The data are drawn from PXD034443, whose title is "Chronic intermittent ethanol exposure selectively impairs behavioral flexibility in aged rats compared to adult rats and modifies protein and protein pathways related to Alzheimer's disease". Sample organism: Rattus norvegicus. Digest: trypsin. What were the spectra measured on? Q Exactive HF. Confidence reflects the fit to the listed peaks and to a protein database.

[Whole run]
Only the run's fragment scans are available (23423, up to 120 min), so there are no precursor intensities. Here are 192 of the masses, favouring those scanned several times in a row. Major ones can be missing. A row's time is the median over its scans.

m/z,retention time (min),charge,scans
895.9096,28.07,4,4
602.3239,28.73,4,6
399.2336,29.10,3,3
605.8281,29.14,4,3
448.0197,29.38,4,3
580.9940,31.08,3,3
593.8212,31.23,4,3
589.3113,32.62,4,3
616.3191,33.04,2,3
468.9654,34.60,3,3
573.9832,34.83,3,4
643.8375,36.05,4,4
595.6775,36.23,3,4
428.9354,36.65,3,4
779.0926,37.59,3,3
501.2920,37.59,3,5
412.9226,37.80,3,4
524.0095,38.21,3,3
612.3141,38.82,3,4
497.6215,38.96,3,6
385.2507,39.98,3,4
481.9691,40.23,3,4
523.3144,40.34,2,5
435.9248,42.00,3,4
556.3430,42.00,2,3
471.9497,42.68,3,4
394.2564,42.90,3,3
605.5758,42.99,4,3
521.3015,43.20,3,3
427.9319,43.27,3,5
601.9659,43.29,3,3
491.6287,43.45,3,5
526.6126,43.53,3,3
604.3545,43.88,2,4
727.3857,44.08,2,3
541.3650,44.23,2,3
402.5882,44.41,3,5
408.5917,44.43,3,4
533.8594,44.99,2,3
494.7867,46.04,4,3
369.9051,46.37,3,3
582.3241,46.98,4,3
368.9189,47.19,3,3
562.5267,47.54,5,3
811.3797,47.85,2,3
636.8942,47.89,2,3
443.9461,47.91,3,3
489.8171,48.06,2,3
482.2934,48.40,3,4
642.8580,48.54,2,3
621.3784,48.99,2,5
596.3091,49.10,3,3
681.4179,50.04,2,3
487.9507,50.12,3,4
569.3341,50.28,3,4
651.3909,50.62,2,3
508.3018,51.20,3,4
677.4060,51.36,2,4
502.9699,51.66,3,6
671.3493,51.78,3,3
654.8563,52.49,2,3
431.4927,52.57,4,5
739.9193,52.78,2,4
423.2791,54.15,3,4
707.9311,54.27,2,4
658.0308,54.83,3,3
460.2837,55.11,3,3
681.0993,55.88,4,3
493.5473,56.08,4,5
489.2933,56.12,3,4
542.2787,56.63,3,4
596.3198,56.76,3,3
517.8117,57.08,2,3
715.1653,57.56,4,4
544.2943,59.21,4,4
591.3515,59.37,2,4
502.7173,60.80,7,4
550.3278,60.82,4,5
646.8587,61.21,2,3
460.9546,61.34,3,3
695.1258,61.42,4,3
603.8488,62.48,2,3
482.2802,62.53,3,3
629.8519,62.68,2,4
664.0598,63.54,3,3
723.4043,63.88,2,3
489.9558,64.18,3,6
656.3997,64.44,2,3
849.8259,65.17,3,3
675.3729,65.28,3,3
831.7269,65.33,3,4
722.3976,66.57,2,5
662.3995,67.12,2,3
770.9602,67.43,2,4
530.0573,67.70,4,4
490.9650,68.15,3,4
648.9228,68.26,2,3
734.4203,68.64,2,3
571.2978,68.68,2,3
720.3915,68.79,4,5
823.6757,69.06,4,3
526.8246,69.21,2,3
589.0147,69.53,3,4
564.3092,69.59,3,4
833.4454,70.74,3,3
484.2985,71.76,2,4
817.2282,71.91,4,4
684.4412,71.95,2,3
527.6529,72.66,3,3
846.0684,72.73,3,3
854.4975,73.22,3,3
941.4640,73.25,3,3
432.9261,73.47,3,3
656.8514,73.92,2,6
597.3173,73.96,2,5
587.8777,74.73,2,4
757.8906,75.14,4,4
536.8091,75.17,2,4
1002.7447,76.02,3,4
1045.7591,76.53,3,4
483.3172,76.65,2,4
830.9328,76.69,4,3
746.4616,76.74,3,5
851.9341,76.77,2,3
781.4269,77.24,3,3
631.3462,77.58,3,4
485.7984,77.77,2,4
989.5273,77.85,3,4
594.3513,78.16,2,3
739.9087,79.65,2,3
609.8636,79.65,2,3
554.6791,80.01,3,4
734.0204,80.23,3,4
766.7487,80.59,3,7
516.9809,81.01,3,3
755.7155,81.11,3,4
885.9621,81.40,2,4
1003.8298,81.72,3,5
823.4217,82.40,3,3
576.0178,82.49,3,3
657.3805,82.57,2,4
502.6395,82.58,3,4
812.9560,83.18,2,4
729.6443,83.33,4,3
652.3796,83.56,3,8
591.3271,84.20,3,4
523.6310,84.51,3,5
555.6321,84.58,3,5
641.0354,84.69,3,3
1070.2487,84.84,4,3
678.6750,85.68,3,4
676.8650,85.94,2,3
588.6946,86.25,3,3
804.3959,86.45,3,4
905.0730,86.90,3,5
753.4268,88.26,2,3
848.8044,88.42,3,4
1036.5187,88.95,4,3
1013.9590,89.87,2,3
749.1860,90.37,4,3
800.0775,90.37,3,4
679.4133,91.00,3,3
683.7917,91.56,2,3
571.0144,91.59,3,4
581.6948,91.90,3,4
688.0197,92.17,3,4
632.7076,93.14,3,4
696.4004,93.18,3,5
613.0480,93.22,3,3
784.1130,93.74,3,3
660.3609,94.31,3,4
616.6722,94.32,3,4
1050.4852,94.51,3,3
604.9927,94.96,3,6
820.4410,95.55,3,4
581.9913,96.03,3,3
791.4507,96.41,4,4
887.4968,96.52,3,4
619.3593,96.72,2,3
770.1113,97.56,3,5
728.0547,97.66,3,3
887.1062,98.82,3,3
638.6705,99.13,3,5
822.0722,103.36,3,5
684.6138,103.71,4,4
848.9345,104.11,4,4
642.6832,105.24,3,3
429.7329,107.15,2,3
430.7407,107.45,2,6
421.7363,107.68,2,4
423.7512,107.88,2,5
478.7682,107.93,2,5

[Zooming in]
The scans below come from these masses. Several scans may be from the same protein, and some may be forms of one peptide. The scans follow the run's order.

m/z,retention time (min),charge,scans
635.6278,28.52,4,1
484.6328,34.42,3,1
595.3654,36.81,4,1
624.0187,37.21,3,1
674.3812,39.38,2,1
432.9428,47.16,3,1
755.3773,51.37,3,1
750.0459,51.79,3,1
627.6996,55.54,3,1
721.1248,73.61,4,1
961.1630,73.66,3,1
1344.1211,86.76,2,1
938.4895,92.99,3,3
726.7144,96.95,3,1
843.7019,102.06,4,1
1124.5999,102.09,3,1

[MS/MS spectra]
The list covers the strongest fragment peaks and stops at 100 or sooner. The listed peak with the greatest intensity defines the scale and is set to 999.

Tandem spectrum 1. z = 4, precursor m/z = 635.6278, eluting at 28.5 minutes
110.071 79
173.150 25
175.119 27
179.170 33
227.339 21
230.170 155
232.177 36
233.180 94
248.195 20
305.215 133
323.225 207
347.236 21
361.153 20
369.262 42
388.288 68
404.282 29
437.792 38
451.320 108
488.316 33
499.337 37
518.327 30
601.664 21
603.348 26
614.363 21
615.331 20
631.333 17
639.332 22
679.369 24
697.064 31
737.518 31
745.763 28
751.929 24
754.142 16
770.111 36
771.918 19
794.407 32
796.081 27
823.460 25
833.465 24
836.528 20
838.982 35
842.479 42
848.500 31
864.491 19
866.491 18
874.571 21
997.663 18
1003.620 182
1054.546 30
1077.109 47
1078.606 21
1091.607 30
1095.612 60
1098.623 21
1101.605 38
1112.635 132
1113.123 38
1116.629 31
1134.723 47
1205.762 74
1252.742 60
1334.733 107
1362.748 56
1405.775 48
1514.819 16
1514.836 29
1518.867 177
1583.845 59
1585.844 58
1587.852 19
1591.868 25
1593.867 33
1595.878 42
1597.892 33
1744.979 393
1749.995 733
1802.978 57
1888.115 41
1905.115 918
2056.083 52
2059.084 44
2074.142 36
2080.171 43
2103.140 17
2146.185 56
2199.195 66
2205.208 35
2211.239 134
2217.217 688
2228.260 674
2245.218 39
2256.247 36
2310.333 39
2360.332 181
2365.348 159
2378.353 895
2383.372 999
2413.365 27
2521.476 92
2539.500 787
Fragment ions:
* 451.320 = y1+
* 997.663 = y3+
* 499.337 = y3++
* 1134.723 = y4+
* 1205.762 = y5+
* 833.465 = y8++
* 1802.978 = y9+
* 601.664 = y9+++
* 737.518 = b1+
* 369.262 = b1++
* 874.571 = b2+
* 437.792 = b2++
* 1003.620 = b3+
* 603.348 = b4++
* 1334.733 = b5+
* 1405.775 = b6+
* 771.918 = b7++
* 697.064 = b9+++
* 1518.867 = y7-H2O+
* 2539.500 = precursor+
* 110.071 = H immonium
* 305.215 = whole tag
Suggested sequence: (+304.21)-K(+304.21)HEW(+15.99)EAHNK(+304.21)K(+304.21) - 0.40

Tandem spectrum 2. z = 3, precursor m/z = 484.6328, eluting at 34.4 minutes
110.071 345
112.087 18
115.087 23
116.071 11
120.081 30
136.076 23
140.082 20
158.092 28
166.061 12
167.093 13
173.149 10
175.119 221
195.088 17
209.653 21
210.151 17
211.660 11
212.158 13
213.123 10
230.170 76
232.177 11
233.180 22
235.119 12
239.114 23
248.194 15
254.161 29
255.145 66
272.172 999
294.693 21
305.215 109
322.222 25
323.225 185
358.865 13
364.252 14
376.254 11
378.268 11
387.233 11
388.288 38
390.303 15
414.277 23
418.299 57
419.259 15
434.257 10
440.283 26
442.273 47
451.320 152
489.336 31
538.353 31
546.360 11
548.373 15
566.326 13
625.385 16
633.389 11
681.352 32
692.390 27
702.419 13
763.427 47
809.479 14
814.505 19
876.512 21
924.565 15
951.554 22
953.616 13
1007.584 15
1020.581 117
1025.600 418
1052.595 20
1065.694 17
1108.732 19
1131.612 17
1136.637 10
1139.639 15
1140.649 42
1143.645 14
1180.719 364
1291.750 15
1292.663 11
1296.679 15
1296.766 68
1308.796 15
Fragment ions:
* 175.119 = y1+
* 272.172 = y2+
* 418.299 = b1+
* 489.336 = b2+
* 546.360 = b3+
* 633.389 = b4+
* 1065.694 = b5+
* 1180.719 = b6+
* 158.092 = y1-NH3+
* 254.161 = y2-H2O+
* 255.145 = y2-NH3+
* 390.303 = a1+
* 692.390 = internal GSK(+304.21)D
* 112.087 = R-NH3 immonium
* 305.215 = whole tag
Suggested sequence: (+304.21)-LAGSK(+304.21)DPR - 0.99

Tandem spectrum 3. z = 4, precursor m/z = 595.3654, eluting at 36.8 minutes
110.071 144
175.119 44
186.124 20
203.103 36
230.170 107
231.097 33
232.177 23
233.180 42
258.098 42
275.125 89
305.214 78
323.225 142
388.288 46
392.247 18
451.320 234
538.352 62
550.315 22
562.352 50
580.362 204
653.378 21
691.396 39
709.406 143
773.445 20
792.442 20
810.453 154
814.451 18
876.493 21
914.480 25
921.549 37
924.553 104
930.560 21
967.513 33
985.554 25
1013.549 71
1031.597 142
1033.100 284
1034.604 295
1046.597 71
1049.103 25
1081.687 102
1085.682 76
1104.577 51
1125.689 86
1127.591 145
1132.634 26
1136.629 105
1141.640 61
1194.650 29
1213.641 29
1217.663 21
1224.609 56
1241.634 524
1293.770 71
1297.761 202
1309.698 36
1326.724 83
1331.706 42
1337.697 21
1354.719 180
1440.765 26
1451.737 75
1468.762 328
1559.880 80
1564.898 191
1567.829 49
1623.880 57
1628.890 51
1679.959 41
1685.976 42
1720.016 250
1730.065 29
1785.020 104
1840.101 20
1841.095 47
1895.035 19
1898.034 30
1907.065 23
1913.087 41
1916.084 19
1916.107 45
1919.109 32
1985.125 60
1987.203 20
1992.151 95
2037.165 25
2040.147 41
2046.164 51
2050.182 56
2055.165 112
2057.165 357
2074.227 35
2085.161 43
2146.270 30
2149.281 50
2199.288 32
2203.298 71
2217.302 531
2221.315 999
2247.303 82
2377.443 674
Fragment ions:
* 451.320 = y1+
* 538.352 = y2+
* 653.378 = y3+
* 1085.682 = y4+
* 1297.761 = y6+
* 1730.065 = y7+
* 1987.203 = y10+
* 392.247 = b1+
* 550.315 = b3+
* 1081.687 = b5+
* 1293.770 = b7+
* 1841.095 = b9+
* 305.214 = whole tag
Suggested sequence: (+304.21)-SSAVK(+304.21)PDK(+304.21)DSK(+304.21) - 0.90

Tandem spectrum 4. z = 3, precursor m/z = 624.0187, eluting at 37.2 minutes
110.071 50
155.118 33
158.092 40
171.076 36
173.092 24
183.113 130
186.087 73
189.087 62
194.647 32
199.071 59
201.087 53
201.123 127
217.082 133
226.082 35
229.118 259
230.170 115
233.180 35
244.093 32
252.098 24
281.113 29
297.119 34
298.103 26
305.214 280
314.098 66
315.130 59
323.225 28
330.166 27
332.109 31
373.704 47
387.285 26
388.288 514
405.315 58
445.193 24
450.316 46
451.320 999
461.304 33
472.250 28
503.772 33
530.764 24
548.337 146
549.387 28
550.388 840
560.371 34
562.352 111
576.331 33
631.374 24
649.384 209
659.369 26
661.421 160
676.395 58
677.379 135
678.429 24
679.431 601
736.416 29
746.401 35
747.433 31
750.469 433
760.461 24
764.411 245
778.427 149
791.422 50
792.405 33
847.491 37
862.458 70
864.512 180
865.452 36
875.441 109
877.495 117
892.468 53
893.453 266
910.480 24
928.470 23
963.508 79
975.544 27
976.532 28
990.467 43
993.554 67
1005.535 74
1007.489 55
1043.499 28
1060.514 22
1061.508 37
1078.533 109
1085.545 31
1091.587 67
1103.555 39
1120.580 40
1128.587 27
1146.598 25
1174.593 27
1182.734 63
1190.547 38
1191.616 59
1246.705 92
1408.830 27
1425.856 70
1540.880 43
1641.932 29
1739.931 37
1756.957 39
Fragment ions:
* 451.320 = y1+
* 550.388 = y2+
* 679.431 = y3+
* 750.469 = y4+
* 864.512 = y5+
* 993.554 = y6+
* 1425.856 = y7+
* 1540.880 = y8+
* 1641.932 = y9+
* 1756.957 = y10+
* 229.118 = b2+
* 330.166 = b3+
* 445.193 = b4+
* 877.495 = b5+
* 503.772 = b6++
* 1120.580 = b7+
* 1191.616 = b8+
* 661.421 = y3-H2O+
* 847.491 = y5-NH3+
* 975.544 = y6-H2O+
* 976.532 = y6-NH3+
* 1408.830 = y7-NH3+
* 1739.931 = y10-NH3+
* 1103.555 = b7-NH3+
* 1174.593 = b8-NH3+
* 201.123 = a2+
* 158.092 = internal NA-CO
* 173.092 = internal AE-CO
* 186.087 = internal NA
* 189.087 = internal DT-CO
* 199.071 = internal DT-H2O
* 201.087 = internal AE
* 217.082 = internal DT
* 226.082 = internal EN-H2O
* 244.093 = internal EN
* 297.119 = internal ENA-H2O
* 314.098 = internal DTD-H2O
* 315.130 = internal ENA
* 332.109 = internal DTD
* 548.337 = internal DK(+304.21)
* 562.352 = internal K(+304.21)E
* 631.374 = internal TDK(+304.21)-H2O
* 649.384 = internal TDK(+304.21)
* 659.369 = internal DK(+304.21)E-H2O
* 676.395 = internal K(+304.21)EN
* 677.379 = internal DK(+304.21)E
* 747.433 = internal K(+304.21)ENA
* 764.411 = internal DTDK(+304.21)
* 778.427 = internal TDK(+304.21)E
* 791.422 = internal DK(+304.21)EN
* 305.214 = whole tag
Suggested sequence: IDTDK(+304.21)ENAEVK(+304.21) - 0.99

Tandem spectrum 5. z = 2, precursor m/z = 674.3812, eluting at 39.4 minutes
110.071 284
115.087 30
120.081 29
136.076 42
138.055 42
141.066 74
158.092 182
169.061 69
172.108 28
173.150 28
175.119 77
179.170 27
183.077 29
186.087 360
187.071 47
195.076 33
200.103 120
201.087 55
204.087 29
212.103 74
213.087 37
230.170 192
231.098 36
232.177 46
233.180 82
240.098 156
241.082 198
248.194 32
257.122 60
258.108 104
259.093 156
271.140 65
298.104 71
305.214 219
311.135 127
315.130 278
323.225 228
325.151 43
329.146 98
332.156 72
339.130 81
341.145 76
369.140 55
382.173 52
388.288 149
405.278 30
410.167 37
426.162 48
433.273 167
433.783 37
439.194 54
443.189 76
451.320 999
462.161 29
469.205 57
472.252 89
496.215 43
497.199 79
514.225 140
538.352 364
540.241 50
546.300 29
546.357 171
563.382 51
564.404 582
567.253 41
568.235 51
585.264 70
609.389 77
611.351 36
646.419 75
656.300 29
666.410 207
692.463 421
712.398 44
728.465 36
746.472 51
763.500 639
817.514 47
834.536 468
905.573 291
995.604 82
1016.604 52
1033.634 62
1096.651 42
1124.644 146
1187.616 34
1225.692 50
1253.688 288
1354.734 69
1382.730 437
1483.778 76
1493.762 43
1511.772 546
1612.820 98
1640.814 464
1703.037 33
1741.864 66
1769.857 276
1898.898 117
Fragment ions:
* 451.320 = y1+
* 564.404 = y2+
* 692.463 = y3+
* 763.500 = y4+
* 834.536 = y5+
* 905.573 = y6+
* 1033.634 = y7+
* 186.087 = b2+
* 315.130 = b3+
* 443.189 = b4+
* 514.225 = b5+
* 585.264 = b6+
* 656.300 = b7+
* 746.472 = y4-NH3+
* 817.514 = y5-NH3+
* 1016.604 = y7-NH3+
* 169.061 = b2-NH3+
* 298.104 = b3-NH3+
* 426.162 = b4-NH3+
* 496.215 = b5-H2O+
* 497.199 = b5-NH3+
* 567.253 = b6-H2O+
* 568.235 = b6-NH3+
* 158.092 = a2+
* 271.140 = internal QAA
* 311.135 = internal AEQ-H2O
* 329.146 = internal AEQ
* 305.214 = whole tag
Suggested sequence: NAEQAAAQLK(+304.21) - 0.99

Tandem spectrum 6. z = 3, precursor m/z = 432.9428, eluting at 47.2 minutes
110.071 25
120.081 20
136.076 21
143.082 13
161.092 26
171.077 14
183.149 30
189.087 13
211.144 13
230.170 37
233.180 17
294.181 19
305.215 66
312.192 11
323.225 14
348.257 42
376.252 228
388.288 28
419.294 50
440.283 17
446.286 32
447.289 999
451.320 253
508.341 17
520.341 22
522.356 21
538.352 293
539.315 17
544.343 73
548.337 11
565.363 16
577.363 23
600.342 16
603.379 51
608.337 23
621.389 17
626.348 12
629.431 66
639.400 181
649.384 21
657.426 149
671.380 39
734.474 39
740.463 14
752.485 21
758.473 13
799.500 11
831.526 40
Fragment ions:
* 451.320 = y1+
* 538.352 = y2+
* 639.400 = y3+
* 752.485 = y4+
* 376.252 = b1+
* 447.289 = b2+
* 544.343 = b3+
* 657.426 = b4+
* 758.473 = b5+
* 520.341 = y2-H2O+
* 621.389 = y3-H2O+
* 734.474 = y4-H2O+
* 831.526 = y5-H2O+
* 740.463 = b5-H2O+
* 348.257 = a1+
* 419.294 = a2+
* 629.431 = a4+
* 161.092 = internal TS-CO
* 171.077 = internal TS-H2O
* 183.149 = internal PL-CO
* 189.087 = internal TS
* 211.144 = internal PL
* 294.181 = internal PLT-H2O
* 312.192 = internal PLT
* 305.215 = whole tag
Suggested sequence: (+304.21)-AAPLTSK(+304.21) isolated at M+1 - 0.90

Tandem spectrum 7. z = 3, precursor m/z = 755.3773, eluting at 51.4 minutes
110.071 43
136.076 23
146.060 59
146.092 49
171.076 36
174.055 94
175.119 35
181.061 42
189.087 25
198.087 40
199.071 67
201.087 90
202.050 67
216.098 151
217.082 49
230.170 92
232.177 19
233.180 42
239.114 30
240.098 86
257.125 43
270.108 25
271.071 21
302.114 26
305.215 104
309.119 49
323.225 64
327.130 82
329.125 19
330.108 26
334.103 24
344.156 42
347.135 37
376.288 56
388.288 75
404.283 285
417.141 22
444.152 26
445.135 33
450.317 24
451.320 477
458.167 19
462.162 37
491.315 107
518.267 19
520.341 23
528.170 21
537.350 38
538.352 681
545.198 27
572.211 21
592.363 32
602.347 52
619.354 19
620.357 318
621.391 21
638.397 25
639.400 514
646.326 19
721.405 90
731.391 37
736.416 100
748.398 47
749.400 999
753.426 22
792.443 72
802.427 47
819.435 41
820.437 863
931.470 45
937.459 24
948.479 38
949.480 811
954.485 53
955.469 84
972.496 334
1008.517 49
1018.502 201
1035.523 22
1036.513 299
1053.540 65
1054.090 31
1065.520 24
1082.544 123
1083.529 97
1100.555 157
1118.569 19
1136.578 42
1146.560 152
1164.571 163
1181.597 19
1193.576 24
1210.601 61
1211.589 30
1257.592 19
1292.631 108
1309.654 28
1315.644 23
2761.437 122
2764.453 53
Fragment ions:
* 451.320 = y1+
* 538.352 = y2+
* 639.400 = y3+
* 972.496 = y5+
* 1100.555 = y6+
* 1315.644 = y8+
* 404.283 = b1+
* 491.315 = b2+
* 620.357 = b3+
* 749.400 = b4+
* 820.437 = b5+
* 949.480 = b6+
* 1036.513 = b7+
* 1164.571 = b8+
* 1292.631 = b9+
* 520.341 = y2-H2O+
* 621.391 = y3-H2O+
* 736.416 = y4-H2O+
* 954.485 = y5-H2O+
* 955.469 = y5-NH3+
* 1082.544 = y6-H2O+
* 1083.529 = y6-NH3+
* 1210.601 = y7-H2O+
* 1211.589 = y7-NH3+
* 602.347 = b3-H2O+
* 731.391 = b4-H2O+
* 802.427 = b5-H2O+
* 931.470 = b6-H2O+
* 1018.502 = b7-H2O+
* 1146.560 = b8-H2O+
* 376.288 = a1+
* 592.363 = a3+
* 721.405 = a4+
* 792.443 = a5+
* 1008.517 = a7+
* 1136.578 = a8+
* 171.076 = internal TS-H2O
* 189.087 = internal TS
* 198.087 = internal SQ-H2O
* 199.071 = internal SE-H2O
* 201.087 = internal EA
* 216.098 = internal SQ
* 217.082 = internal SE
* 257.125 = internal QQ
* 334.103 = internal W(+31.99)D
* 344.156 = internal SQQ
* 347.135 = internal QW(+31.99)
* 462.162 = internal QW(+31.99)D
* 305.215 = whole tag
Suggested sequence: (+304.21)-VSEEAESQQW(+31.99)DTSK(+304.21) - 0.90

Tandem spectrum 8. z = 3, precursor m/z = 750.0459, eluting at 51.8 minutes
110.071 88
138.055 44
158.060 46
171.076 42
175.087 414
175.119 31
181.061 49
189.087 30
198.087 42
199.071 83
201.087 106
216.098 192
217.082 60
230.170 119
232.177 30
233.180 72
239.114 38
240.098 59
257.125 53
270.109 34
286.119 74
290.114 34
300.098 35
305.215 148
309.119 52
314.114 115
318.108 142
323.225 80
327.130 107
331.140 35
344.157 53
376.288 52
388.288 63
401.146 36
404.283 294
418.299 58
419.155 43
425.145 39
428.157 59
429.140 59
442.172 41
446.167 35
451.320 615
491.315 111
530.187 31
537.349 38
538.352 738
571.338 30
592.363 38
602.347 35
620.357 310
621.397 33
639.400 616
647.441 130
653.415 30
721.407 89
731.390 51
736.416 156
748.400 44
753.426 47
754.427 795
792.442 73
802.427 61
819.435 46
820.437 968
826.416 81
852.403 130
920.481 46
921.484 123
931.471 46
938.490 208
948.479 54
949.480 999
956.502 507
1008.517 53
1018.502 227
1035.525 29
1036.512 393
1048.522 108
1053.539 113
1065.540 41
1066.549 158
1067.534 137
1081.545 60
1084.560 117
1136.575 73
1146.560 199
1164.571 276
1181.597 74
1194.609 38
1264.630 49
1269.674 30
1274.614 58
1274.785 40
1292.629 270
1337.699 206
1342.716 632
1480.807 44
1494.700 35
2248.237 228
Relative to scan 7, the neutral mass is about 15.99 Da lighter. The peaks in common include that scan's b5+, b6+, b7+, b8+, b9+, y1+, y2+ and y3+. Shifted by that mass: that scan's y5+ to 956.502, y6+ to 1084.560.
Fragment ions:
* 451.320 = y1+
* 538.352 = y2+
* 639.400 = y3+
* 754.427 = y4+
* 956.502 = y5+
* 1084.560 = y6+
* 404.283 = b1+
* 491.315 = b2+
* 620.357 = b3+
* 820.437 = b5+
* 949.480 = b6+
* 1036.512 = b7+
* 1164.571 = b8+
* 1292.629 = b9+
* 1494.700 = b10+
* 736.416 = y4-H2O+
* 938.490 = y5-H2O+
* 1066.549 = y6-H2O+
* 1067.534 = y6-NH3+
* 1194.609 = y7-H2O+
* 602.347 = b3-H2O+
* 731.390 = b4-H2O+
* 802.427 = b5-H2O+
* 931.471 = b6-H2O+
* 1018.502 = b7-H2O+
* 1146.560 = b8-H2O+
* 1274.614 = b9-H2O+
* 376.288 = a1+
* 592.363 = a3+
* 792.442 = a5+
* 921.484 = a6+
* 1008.517 = a7+
* 1136.575 = a8+
* 1264.630 = a9+
* 171.076 = internal TS-H2O
* 189.087 = internal TS
* 198.087 = internal SQ-H2O
* 199.071 = internal SE-H2O
* 201.087 = internal EA
* 216.098 = internal SQ
* 217.082 = internal SE
* 257.125 = internal QQ
* 290.114 = internal W(+15.99)D-CO
* 318.108 = internal W(+15.99)D
* 331.140 = internal QW(+15.99)
* 344.157 = internal SQQ
* 401.146 = internal W(+15.99)DT-H2O
* 419.155 = internal W(+15.99)DT
* 446.167 = internal QW(+15.99)D
* 305.215 = whole tag
Suggested sequence: (+304.21)-VSEEAESQQW(+15.99)DTSK(+304.21) - 0.90

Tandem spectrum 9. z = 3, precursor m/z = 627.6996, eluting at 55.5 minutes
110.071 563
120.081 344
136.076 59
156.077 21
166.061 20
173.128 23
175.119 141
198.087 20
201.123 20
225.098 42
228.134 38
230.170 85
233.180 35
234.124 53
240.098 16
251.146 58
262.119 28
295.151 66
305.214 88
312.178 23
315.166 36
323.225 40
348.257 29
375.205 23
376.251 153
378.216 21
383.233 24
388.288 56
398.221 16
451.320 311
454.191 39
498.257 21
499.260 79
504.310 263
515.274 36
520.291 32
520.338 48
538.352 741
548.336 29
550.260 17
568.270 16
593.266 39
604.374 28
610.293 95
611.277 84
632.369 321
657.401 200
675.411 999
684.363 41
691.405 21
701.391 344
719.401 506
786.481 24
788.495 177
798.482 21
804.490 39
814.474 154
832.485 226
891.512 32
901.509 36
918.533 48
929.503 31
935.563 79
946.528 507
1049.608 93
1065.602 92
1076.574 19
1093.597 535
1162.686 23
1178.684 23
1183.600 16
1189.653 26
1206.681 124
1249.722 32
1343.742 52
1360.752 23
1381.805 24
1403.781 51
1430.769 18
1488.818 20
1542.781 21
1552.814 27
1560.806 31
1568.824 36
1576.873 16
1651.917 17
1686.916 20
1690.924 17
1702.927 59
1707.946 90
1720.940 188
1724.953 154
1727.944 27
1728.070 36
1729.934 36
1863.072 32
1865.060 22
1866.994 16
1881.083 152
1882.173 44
Fragment ions:
* 451.320 = y1+
* 538.352 = y2+
* 675.411 = y3+
* 788.495 = y4+
* 935.563 = y5+
* 1049.608 = y6+
* 1162.686 = y7+
* 1249.722 = y8+
* 376.251 = b1+
* 504.310 = b2+
* 632.369 = b3+
* 719.401 = b4+
* 832.485 = b5+
* 946.528 = b6+
* 1093.597 = b7+
* 1206.681 = b8+
* 1343.742 = b9+
* 1430.769 = b10+
* 520.338 = y2-H2O+
* 657.401 = y3-H2O+
* 918.533 = y5-NH3+
* 1360.752 = y9-NH3+
* 1488.818 = y10-NH3+
* 701.391 = b4-H2O+
* 814.474 = b5-H2O+
* 929.503 = b6-NH3+
* 1076.574 = b7-NH3+
* 1189.653 = b8-NH3+
* 348.257 = a1+
* 604.374 = a3+
* 691.405 = a4+
* 804.490 = a5+
* 1065.602 = a7+
* 1178.684 = a8+
* 1881.083 = precursor+
* 173.128 = internal SL-CO
* 201.123 = internal SL
* 225.098 = internal HS
* 228.134 = internal LN
* 234.124 = internal NF-CO
* 262.119 = internal NF
* 315.166 = internal SLN
* 375.205 = internal LNF
* 398.221 = internal FIH
* 110.071 = H immonium
* 120.081 = F immonium
* 305.214 = whole tag
Suggested sequence: (+304.21)-AQQSLNFIHSK(+304.21) - 0.99

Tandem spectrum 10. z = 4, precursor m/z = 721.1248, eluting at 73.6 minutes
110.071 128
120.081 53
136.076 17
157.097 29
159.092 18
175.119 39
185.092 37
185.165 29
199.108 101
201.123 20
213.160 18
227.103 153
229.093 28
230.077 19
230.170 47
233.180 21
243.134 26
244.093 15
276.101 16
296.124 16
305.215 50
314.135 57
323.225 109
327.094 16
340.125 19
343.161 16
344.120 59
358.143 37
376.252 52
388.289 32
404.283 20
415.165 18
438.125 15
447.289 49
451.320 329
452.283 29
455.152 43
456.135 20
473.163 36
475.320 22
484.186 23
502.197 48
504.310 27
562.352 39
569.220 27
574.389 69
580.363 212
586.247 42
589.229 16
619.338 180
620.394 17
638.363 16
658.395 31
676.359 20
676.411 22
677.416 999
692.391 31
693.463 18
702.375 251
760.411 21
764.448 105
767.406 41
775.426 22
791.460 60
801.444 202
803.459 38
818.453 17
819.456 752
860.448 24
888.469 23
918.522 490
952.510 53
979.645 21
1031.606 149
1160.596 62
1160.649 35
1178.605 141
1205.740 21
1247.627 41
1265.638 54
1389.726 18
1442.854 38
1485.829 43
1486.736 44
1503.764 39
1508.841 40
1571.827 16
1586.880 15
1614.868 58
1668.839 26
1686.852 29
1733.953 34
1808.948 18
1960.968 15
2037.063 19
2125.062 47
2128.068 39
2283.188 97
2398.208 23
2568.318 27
Fragment ions:
* 451.320 = y1+
* 580.363 = y2+
* 677.416 = y3+
* 764.448 = y4+
* 952.510 = y6+
* 1178.605 = y8+
* 1265.638 = y9+
* 376.252 = b1+
* 447.289 = b2+
* 504.310 = b3+
* 619.338 = b4+
* 819.456 = b6+
* 918.522 = b7+
* 1031.606 = b8+
* 1160.649 = b9+
* 1503.764 = b12+
* 562.352 = y2-H2O+
* 803.459 = y5-H2O+
* 1160.596 = y8-H2O+
* 1247.627 = y9-H2O+
* 702.375 = b5-H2O+
* 801.444 = b6-H2O+
* 1486.736 = b12-NH3+
* 1686.852 = b14-NH3+
* 791.460 = a6+
* 157.097 = internal SP-CO
* 185.092 = internal SP
* 185.165 = internal VI-CO
* 199.108 = internal PE-CO
* 201.123 = internal TV
* 213.160 = internal VI
* 227.103 = internal PE
* 229.093 = internal NN
* 230.077 = internal ND
* 243.134 = internal IE
* 244.093 = internal EN
* 276.101 = internal MGS
* 296.124 = internal SPE-H2O
* 314.135 = internal SPE
* 343.161 = internal NDI
* 344.120 = internal NND
* 358.143 = internal PEM
* 415.165 = internal PEMG
* 473.163 = internal ENND
* 502.197 = internal PEMGS
* 305.215 = whole tag
Suggested sequence: (+304.21)-AAGDTVVIENNDISPEMGSPEK(+304.21) - 0.99

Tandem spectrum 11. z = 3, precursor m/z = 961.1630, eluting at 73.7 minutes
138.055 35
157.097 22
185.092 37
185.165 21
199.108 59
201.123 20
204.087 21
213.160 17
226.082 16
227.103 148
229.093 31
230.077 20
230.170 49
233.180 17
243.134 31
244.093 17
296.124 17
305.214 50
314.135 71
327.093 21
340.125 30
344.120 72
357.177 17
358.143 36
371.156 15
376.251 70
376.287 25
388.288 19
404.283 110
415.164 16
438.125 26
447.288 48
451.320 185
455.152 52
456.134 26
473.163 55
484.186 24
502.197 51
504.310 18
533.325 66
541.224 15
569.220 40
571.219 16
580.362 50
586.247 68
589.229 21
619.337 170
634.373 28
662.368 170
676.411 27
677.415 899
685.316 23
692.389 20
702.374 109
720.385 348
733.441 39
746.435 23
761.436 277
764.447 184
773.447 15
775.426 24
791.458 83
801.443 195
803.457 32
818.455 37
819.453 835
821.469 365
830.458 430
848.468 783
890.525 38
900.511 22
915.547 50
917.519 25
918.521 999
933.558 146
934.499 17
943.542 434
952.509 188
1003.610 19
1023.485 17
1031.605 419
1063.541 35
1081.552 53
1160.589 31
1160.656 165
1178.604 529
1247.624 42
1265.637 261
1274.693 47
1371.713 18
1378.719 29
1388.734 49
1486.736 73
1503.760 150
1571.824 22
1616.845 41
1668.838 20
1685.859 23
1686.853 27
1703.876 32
The same neutral mass as scan 10, at another charge and at about the same time. Recurring here: that scan's b12+, y1+, y2+, y3+, y4+, y6+, y8+ and y9+.
Fragment ions:
* 451.320 = y1+
* 580.362 = y2+
* 677.415 = y3+
* 764.447 = y4+
* 821.469 = y5+
* 952.509 = y6+
* 1081.552 = y7+
* 1178.604 = y8+
* 1265.637 = y9+
* 1378.719 = y10+
* 376.251 = b1+
* 447.288 = b2+
* 504.310 = b3+
* 619.337 = b4+
* 720.385 = b5+
* 819.453 = b6+
* 918.521 = b7+
* 1031.605 = b8+
* 1160.656 = b9+
* 1274.693 = b10+
* 1388.734 = b11+
* 1503.760 = b12+
* 1616.845 = b13+
* 1703.876 = b14+
* 746.435 = y4-H2O+
* 803.457 = y5-H2O+
* 934.499 = y6-H2O+
* 1063.541 = y7-H2O+
* 1160.589 = y8-H2O+
* 1247.624 = y9-H2O+
* 702.374 = b5-H2O+
* 801.443 = b6-H2O+
* 900.511 = b7-H2O+
* 1371.713 = b11-NH3+
* 1486.736 = b12-NH3+
* 1685.859 = b14-H2O+
* 1686.853 = b14-NH3+
* 692.389 = a5+
* 791.458 = a6+
* 890.525 = a7+
* 1003.610 = a8+
* 157.097 = internal SP-CO
* 185.092 = internal SP
* 185.165 = internal VI-CO
* 199.108 = internal PE-CO
* 201.123 = internal TV
* 213.160 = internal VI
* 226.082 = internal EN-H2O
* 227.103 = internal PE
* 229.093 = internal NN
* 230.077 = internal ND
* 243.134 = internal IE
* 244.093 = internal EN
* 296.124 = internal SPE-H2O
* 314.135 = internal SPE
* 344.120 = internal NND
* 357.177 = internal IEN
* 358.143 = internal PEM
* 371.156 = internal GSPE
* 415.164 = internal PEMG
* 473.163 = internal ENND
* 502.197 = internal PEMGS
* 305.214 = whole tag
Suggested sequence: (+304.21)-AAGDTVVIENNDISPEMGSPEK(+304.21) - 0.99

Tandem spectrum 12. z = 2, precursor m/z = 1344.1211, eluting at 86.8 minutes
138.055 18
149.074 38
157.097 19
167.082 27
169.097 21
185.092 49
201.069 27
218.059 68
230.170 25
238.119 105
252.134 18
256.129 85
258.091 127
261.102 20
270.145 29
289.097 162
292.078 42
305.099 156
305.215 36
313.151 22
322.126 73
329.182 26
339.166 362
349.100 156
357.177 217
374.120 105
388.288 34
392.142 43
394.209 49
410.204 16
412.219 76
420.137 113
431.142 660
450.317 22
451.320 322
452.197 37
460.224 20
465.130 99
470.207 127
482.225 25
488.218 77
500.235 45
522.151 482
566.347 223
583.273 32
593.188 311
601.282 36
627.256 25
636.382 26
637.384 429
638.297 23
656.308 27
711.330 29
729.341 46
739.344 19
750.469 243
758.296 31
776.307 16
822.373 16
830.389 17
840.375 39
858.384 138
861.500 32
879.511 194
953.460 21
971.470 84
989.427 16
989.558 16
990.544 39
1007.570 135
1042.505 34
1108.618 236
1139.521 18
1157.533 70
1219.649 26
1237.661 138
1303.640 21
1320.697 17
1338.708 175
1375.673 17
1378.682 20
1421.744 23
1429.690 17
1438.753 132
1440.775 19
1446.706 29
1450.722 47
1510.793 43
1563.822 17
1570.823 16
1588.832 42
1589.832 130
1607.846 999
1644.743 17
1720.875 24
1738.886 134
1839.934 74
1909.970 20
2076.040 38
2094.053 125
Fragment ions:
* 451.320 = y1+
* 566.347 = y2+
* 637.384 = y3+
* 750.469 = y4+
* 879.511 = y5+
* 1007.570 = y6+
* 1108.618 = y7+
* 1237.661 = y8+
* 1338.708 = y9+
* 1510.793 = y11+
* 1607.846 = y12+
* 1738.886 = y13+
* 1839.934 = y14+
* 305.099 = b2+
* 465.130 = b3+
* 522.151 = b4+
* 593.188 = b5+
* 861.500 = y5-H2O+
* 989.558 = y6-H2O+
* 990.544 = y6-NH3+
* 1219.649 = y8-H2O+
* 1320.697 = y9-H2O+
* 1421.744 = y10-H2O+
* 1589.832 = y12-H2O+
* 1720.875 = y13-H2O+
* 157.097 = internal PS-CO
* 167.082 = internal PS-H2O
* 169.097 = internal AP
* 185.092 = internal PS
* 218.059 = internal C(+57.02)G
* 238.119 = internal APS-H2O
* 252.134 = internal PAT-H2O
* 256.129 = internal APS
* 270.145 = internal PAT
* 289.097 = internal C(+57.02)GA
* 292.078 = internal MC(+57.02)
* 313.151 = internal GAPS
* 349.100 = internal MC(+57.02)G
* 357.177 = internal PSAT
* 420.137 = internal MC(+57.02)GA
* 488.218 = internal PSATM
* 500.235 = internal PATTE
* 601.282 = internal PATTET
* 305.215 = whole tag
Suggested sequence: (+42.01)-MMC(+57.02)GAPSATMPATTETQEIADK(+304.21) - 0.99

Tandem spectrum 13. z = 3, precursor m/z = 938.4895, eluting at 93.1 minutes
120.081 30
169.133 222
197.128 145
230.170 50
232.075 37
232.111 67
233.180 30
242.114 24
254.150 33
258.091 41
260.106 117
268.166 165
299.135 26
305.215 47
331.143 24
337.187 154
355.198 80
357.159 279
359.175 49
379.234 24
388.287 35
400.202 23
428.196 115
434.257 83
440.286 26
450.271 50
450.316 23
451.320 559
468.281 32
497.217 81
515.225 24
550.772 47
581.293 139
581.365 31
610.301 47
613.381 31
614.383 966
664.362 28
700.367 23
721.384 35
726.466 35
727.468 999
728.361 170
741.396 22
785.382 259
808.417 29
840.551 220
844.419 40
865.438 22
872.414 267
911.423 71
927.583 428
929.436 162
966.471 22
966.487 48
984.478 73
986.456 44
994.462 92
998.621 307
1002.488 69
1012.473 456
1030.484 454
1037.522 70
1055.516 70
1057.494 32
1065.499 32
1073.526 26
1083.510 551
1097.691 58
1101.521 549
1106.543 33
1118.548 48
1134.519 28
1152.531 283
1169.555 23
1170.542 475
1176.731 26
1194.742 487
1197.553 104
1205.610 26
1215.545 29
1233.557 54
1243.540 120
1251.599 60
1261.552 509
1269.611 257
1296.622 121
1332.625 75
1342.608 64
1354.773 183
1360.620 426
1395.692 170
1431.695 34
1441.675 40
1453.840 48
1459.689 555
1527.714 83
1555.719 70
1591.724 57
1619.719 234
Fragment ions:
* 451.320 = y1+
* 614.383 = y2+
* 727.468 = y3+
* 840.551 = y4+
* 927.583 = y5+
* 998.621 = y6+
* 1097.691 = y7+
* 1194.742 = y8+
* 1354.773 = y9+
* 1453.840 = y10+
* 434.257 = b1+
* 581.293 = b2+
* 728.361 = b3+
* 785.382 = b4+
* 872.414 = b5+
* 929.436 = b6+
* 1030.484 = b7+
* 1101.521 = b8+
* 1261.552 = b9+
* 1360.620 = b10+
* 1459.689 = b11+
* 1619.719 = b12+
* 1176.731 = y8-H2O+
* 664.362 = b3-CH4SO+
* 721.384 = b4-CH4SO+
* 808.417 = b5-CH4SO+
* 865.438 = b6-CH4SO+
* 911.423 = b6-H2O+
* 966.487 = b7-CH4SO+
* 1012.473 = b7-H2O+
* 1037.522 = b8-CH4SO+
* 1083.510 = b8-H2O+
* 1197.553 = b9-CH4SO+
* 1243.540 = b9-H2O+
* 1296.622 = b10-CH4SO+
* 1342.608 = b10-H2O+
* 1395.692 = b11-CH4SO+
* 1441.675 = b11-H2O+
* 1555.719 = b12-CH4SO+
* 700.367 = a3+
* 844.419 = a5+
* 1002.488 = a7+
* 1073.526 = a8+
* 1233.557 = a9+
* 1332.625 = a10+
* 1431.695 = a11+
* 1591.724 = a12+
* 169.133 = internal PV-CO
* 197.128 = internal PV
* 232.075 = internal AC(+57.02)
* 232.111 = internal C(+57.02)V-CO
* 258.091 = internal C(+57.02)P
* 260.106 = internal C(+57.02)V
* 268.166 = internal PVA
* 331.143 = internal AC(+57.02)V
* 355.198 = internal PVAS
* 357.159 = internal VC(+57.02)P
* 359.175 = internal C(+57.02)VV
* 428.196 = internal C(+57.02)PVA
* 468.281 = internal PVASI
* 581.365 = internal PVASIL
* 120.081 = F immonium
* 305.215 = whole tag
Suggested sequence: (+304.21)-EM(+15.99)FGSGTAC(+57.02)VVC(+57.02)PVASILYK(+304.21) - 0.99

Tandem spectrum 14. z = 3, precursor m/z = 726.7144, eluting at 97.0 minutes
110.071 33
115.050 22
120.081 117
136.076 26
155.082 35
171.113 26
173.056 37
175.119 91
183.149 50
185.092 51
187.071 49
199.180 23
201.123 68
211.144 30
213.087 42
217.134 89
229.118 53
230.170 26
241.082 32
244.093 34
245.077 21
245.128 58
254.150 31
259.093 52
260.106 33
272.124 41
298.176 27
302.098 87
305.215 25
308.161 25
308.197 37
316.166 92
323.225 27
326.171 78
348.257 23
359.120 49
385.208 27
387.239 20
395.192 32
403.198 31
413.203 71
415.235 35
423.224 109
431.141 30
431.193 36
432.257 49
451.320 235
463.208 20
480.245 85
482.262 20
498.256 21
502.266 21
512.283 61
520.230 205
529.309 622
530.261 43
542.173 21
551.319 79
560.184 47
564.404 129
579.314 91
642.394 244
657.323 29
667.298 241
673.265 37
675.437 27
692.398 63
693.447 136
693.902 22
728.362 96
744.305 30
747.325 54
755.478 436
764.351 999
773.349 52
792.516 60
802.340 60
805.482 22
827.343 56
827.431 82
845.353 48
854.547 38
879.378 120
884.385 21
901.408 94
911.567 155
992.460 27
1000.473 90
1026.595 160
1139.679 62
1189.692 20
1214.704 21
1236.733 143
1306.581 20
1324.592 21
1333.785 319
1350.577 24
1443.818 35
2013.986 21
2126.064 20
Fragment ions:
* 175.119 = y1+
* 432.257 = y4+
* 529.309 = y5+
* 642.394 = y6+
* 755.478 = y7+
* 854.547 = y8+
* 911.567 = y9+
* 1026.595 = y10+
* 1139.679 = y11+
* 1236.733 = y12+
* 1333.785 = y13+
* 173.056 = b2+
* 302.098 = b3+
* 431.141 = b4+
* 560.184 = b5+
* 673.265 = b6+
* 744.305 = b7+
* 845.353 = b8+
* 1324.592 = b13+
* 415.235 = y4-NH3+
* 512.283 = y5-NH3+
* 542.173 = b5-H2O+
* 827.343 = b8-H2O+
* 1306.581 = b13-H2O+
* 254.150 = internal PGV
* 272.124 = internal DGV
* 308.197 = internal PPL
* 326.171 = internal PLD
* 385.208 = internal LDGV
* 423.224 = internal PPLD
* 480.245 = internal PPLDG
* 482.262 = internal PLDGV
* 579.314 = internal PPLDGV
Suggested sequence: DGEEELATPPLDGVILPGVTR - 0.99

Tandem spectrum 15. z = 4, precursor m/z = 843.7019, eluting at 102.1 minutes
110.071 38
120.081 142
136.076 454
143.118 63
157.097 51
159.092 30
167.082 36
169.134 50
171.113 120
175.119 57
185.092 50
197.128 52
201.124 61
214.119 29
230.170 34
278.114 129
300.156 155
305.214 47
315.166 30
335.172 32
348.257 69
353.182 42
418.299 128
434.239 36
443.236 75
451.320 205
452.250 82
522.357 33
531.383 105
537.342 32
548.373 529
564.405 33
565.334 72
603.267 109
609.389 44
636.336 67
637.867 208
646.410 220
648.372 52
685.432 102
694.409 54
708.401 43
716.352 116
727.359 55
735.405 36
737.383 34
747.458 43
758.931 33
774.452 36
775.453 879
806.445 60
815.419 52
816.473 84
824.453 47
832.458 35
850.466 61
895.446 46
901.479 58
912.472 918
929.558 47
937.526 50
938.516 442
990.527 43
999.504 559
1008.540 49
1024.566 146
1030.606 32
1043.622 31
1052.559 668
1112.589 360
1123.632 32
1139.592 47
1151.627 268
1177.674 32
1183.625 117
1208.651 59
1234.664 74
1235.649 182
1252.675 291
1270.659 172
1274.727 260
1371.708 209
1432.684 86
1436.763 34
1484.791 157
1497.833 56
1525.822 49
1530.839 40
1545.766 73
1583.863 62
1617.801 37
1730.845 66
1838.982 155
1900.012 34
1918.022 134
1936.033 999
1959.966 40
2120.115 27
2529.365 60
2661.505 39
Fragment ions:
* 175.119 = y1+
* 443.236 = y4+
* 603.267 = y5+
* 716.352 = y6+
* 815.419 = y7+
* 912.472 = y8+
* 999.504 = y9+
* 1112.589 = y10+
* 1183.625 = y11+
* 1270.659 = y12+
* 1371.708 = y13+
* 1484.791 = y14+
* 1583.863 = y15+
* 1838.982 = y18+
* 1936.033 = y19+
* 2120.115 = y21+
* 418.299 = b1+
* 531.383 = b2+
* 646.410 = b3+
* 775.453 = b4+
* 938.516 = b5+
* 1052.559 = b6+
* 1151.627 = b7+
* 1252.675 = b8+
* 1436.763 = b10+
* 895.446 = y8-NH3+
* 1918.022 = y19-H2O+
* 1234.664 = b8-H2O+
* 1235.649 = b8-NH3+
* 747.458 = a4+
* 1024.566 = a6+
* 1123.632 = a7+
* 157.097 = internal PS-CO
* 167.082 = internal PS-H2O
* 169.134 = internal PV-CO
* 185.092 = internal PS
* 197.128 = internal PV
* 201.124 = internal VT
* 214.119 = internal NV
* 278.114 = internal YN
* 315.166 = internal NVT
* 353.182 = internal PPGT
* 452.250 = internal PPGTV
* 565.334 = internal PPGTVL
* 136.076 = Y immonium
* 305.214 = whole tag
Suggested sequence: (+304.21)-LLDEYNVTPSPPGTVLTSALSPVLC(+57.02)GPNR - 0.99

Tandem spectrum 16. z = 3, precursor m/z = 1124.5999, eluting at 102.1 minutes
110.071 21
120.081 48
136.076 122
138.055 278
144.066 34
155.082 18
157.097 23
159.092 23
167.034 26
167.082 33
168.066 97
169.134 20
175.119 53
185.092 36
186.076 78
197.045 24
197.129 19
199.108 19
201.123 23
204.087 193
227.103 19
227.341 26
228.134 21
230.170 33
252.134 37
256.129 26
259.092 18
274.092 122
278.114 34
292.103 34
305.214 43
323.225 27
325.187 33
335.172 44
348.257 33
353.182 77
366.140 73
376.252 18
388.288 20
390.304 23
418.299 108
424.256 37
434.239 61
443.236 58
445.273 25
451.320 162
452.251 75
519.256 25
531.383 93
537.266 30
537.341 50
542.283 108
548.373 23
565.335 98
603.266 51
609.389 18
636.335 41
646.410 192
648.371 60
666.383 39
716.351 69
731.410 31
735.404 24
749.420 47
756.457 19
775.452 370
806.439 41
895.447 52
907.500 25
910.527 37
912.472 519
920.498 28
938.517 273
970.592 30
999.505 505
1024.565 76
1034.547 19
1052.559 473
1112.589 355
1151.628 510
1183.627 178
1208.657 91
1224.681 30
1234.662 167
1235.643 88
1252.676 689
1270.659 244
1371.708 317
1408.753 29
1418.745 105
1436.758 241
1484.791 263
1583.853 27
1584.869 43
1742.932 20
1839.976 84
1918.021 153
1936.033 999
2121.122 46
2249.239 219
Same neutral mass as scan 15, in a different charge state and at about the same time. Shared peaks include scan 15's y9+, y10+, y11+, y12+, y13+, y14+, y15+ and y19+.
Fragment ions:
* 175.119 = y1+
* 443.236 = y4+
* 603.266 = y5+
* 716.351 = y6+
* 912.472 = y8+
* 999.505 = y9+
* 1112.589 = y10+
* 1183.627 = y11+
* 1270.659 = y12+
* 1371.708 = y13+
* 1484.791 = y14+
* 1583.853 = y15+
* 1936.033 = y19+
* 418.299 = b1+
* 531.383 = b2+
* 646.410 = b3+
* 775.452 = b4+
* 938.517 = b5+
* 1052.559 = b6+
* 1151.628 = b7+
* 1252.676 = b8+
* 1436.758 = b10+
* 895.447 = y8-NH3+
* 1918.021 = y19-H2O+
* 920.498 = b5-H2O+
* 1034.547 = b6-H2O+
* 1234.662 = b8-H2O+
* 1235.643 = b8-NH3+
* 1418.745 = b10-H2O+
* 390.304 = a1+
* 910.527 = a5+
* 1024.565 = a6+
* 1224.681 = a8+
* 155.082 = internal PG
* 157.097 = internal PS-CO
* 167.082 = internal PS-H2O
* 169.134 = internal PV-CO
* 185.092 = internal PS
* 197.129 = internal PV
* 199.108 = internal TP
* 201.123 = internal VT
* 252.134 = internal PPG
* 256.129 = internal PGT
* 278.114 = internal YN
* 353.182 = internal PPGT
* 452.251 = internal PPGTV
* 537.266 = internal PSPPGT
* 565.335 = internal PPGTVL
* 136.076 = Y immonium
* 305.214 = whole tag
* 1584.869 = y15+ iso1
Suggested sequence: (+304.21)-LLDEYNVTPSPPGTVLTSALSPVLC(+57.02)GPNR - 0.99

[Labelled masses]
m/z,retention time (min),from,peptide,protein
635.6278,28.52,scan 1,(+304.21)-K(+304.21)HEW(+15.99)EAHNK(+304.21)K(+304.21) (only a guess),"Sptbn1, if the peptide is right"
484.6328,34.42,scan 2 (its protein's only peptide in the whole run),(+304.21)-LAGSK(+304.21)DPR,Nipal3 (rests on one peptide)
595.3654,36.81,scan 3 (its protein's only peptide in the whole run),(+304.21)-SSAVK(+304.21)PDK(+304.21)DSK(+304.21),Sh3rf1 (rests on one peptide)
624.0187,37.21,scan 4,IDTDK(+304.21)ENAEVK(+304.21),Ktn1
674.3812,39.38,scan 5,NAEQAAAQLK(+304.21),Ktn1
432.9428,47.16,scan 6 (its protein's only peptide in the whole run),(+304.21)-AAPLTSK(+304.21) isolated at M+1,Cpeb3 (rests on one peptide)
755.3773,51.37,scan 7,(+304.21)-VSEEAESQQW(+31.99)DTSK(+304.21),Sptbn1
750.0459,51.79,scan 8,(+304.21)-VSEEAESQQW(+15.99)DTSK(+304.21),Sptbn1
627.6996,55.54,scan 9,(+304.21)-AQQSLNFIHSK(+304.21),Ktn1
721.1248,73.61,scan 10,(+304.21)-AAGDTVVIENNDISPEMGSPEK(+304.21),Ktn1
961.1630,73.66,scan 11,(+304.21)-AAGDTVVIENNDISPEMGSPEK(+304.21),Ktn1
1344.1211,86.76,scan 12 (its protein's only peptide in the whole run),(+42.01)-MMC(+57.02)GAPSATMPATTETQEIADK(+304.21),Cstb (rests on one peptide)
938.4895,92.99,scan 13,(+304.21)-EM(+15.99)FGSGTAC(+57.02)VVC(+57.02)PVASILYK(+304.21),Bcat1
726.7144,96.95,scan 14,DGEEELATPPLDGVILPGVTR,Bcat1
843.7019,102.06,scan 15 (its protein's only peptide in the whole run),(+304.21)-LLDEYNVTPSPPGTVLTSALSPVLC(+57.02)GPNR,Notch2 (rests on one peptide)
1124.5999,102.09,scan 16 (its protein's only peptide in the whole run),(+304.21)-LLDEYNVTPSPPGTVLTSALSPVLC(+57.02)GPNR,Notch2 (rests on one peptide)

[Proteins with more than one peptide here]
- Scans 4, 5, 9, 10 and 11: 4 peptides of Kinectin 1 (Ktn1, A0A8I6AVJ5). These scans cover residues 275-285, 480-489, 1237-1247 and 1252-1273 of its 1302 residues.
- Scans 13 and 14: 2 peptides of Branched-chain-amino-acid aminotransferase, cytosolic (Bcat1, P54690). These scans cover residues 296-316 and 352-371 of its 411 residues.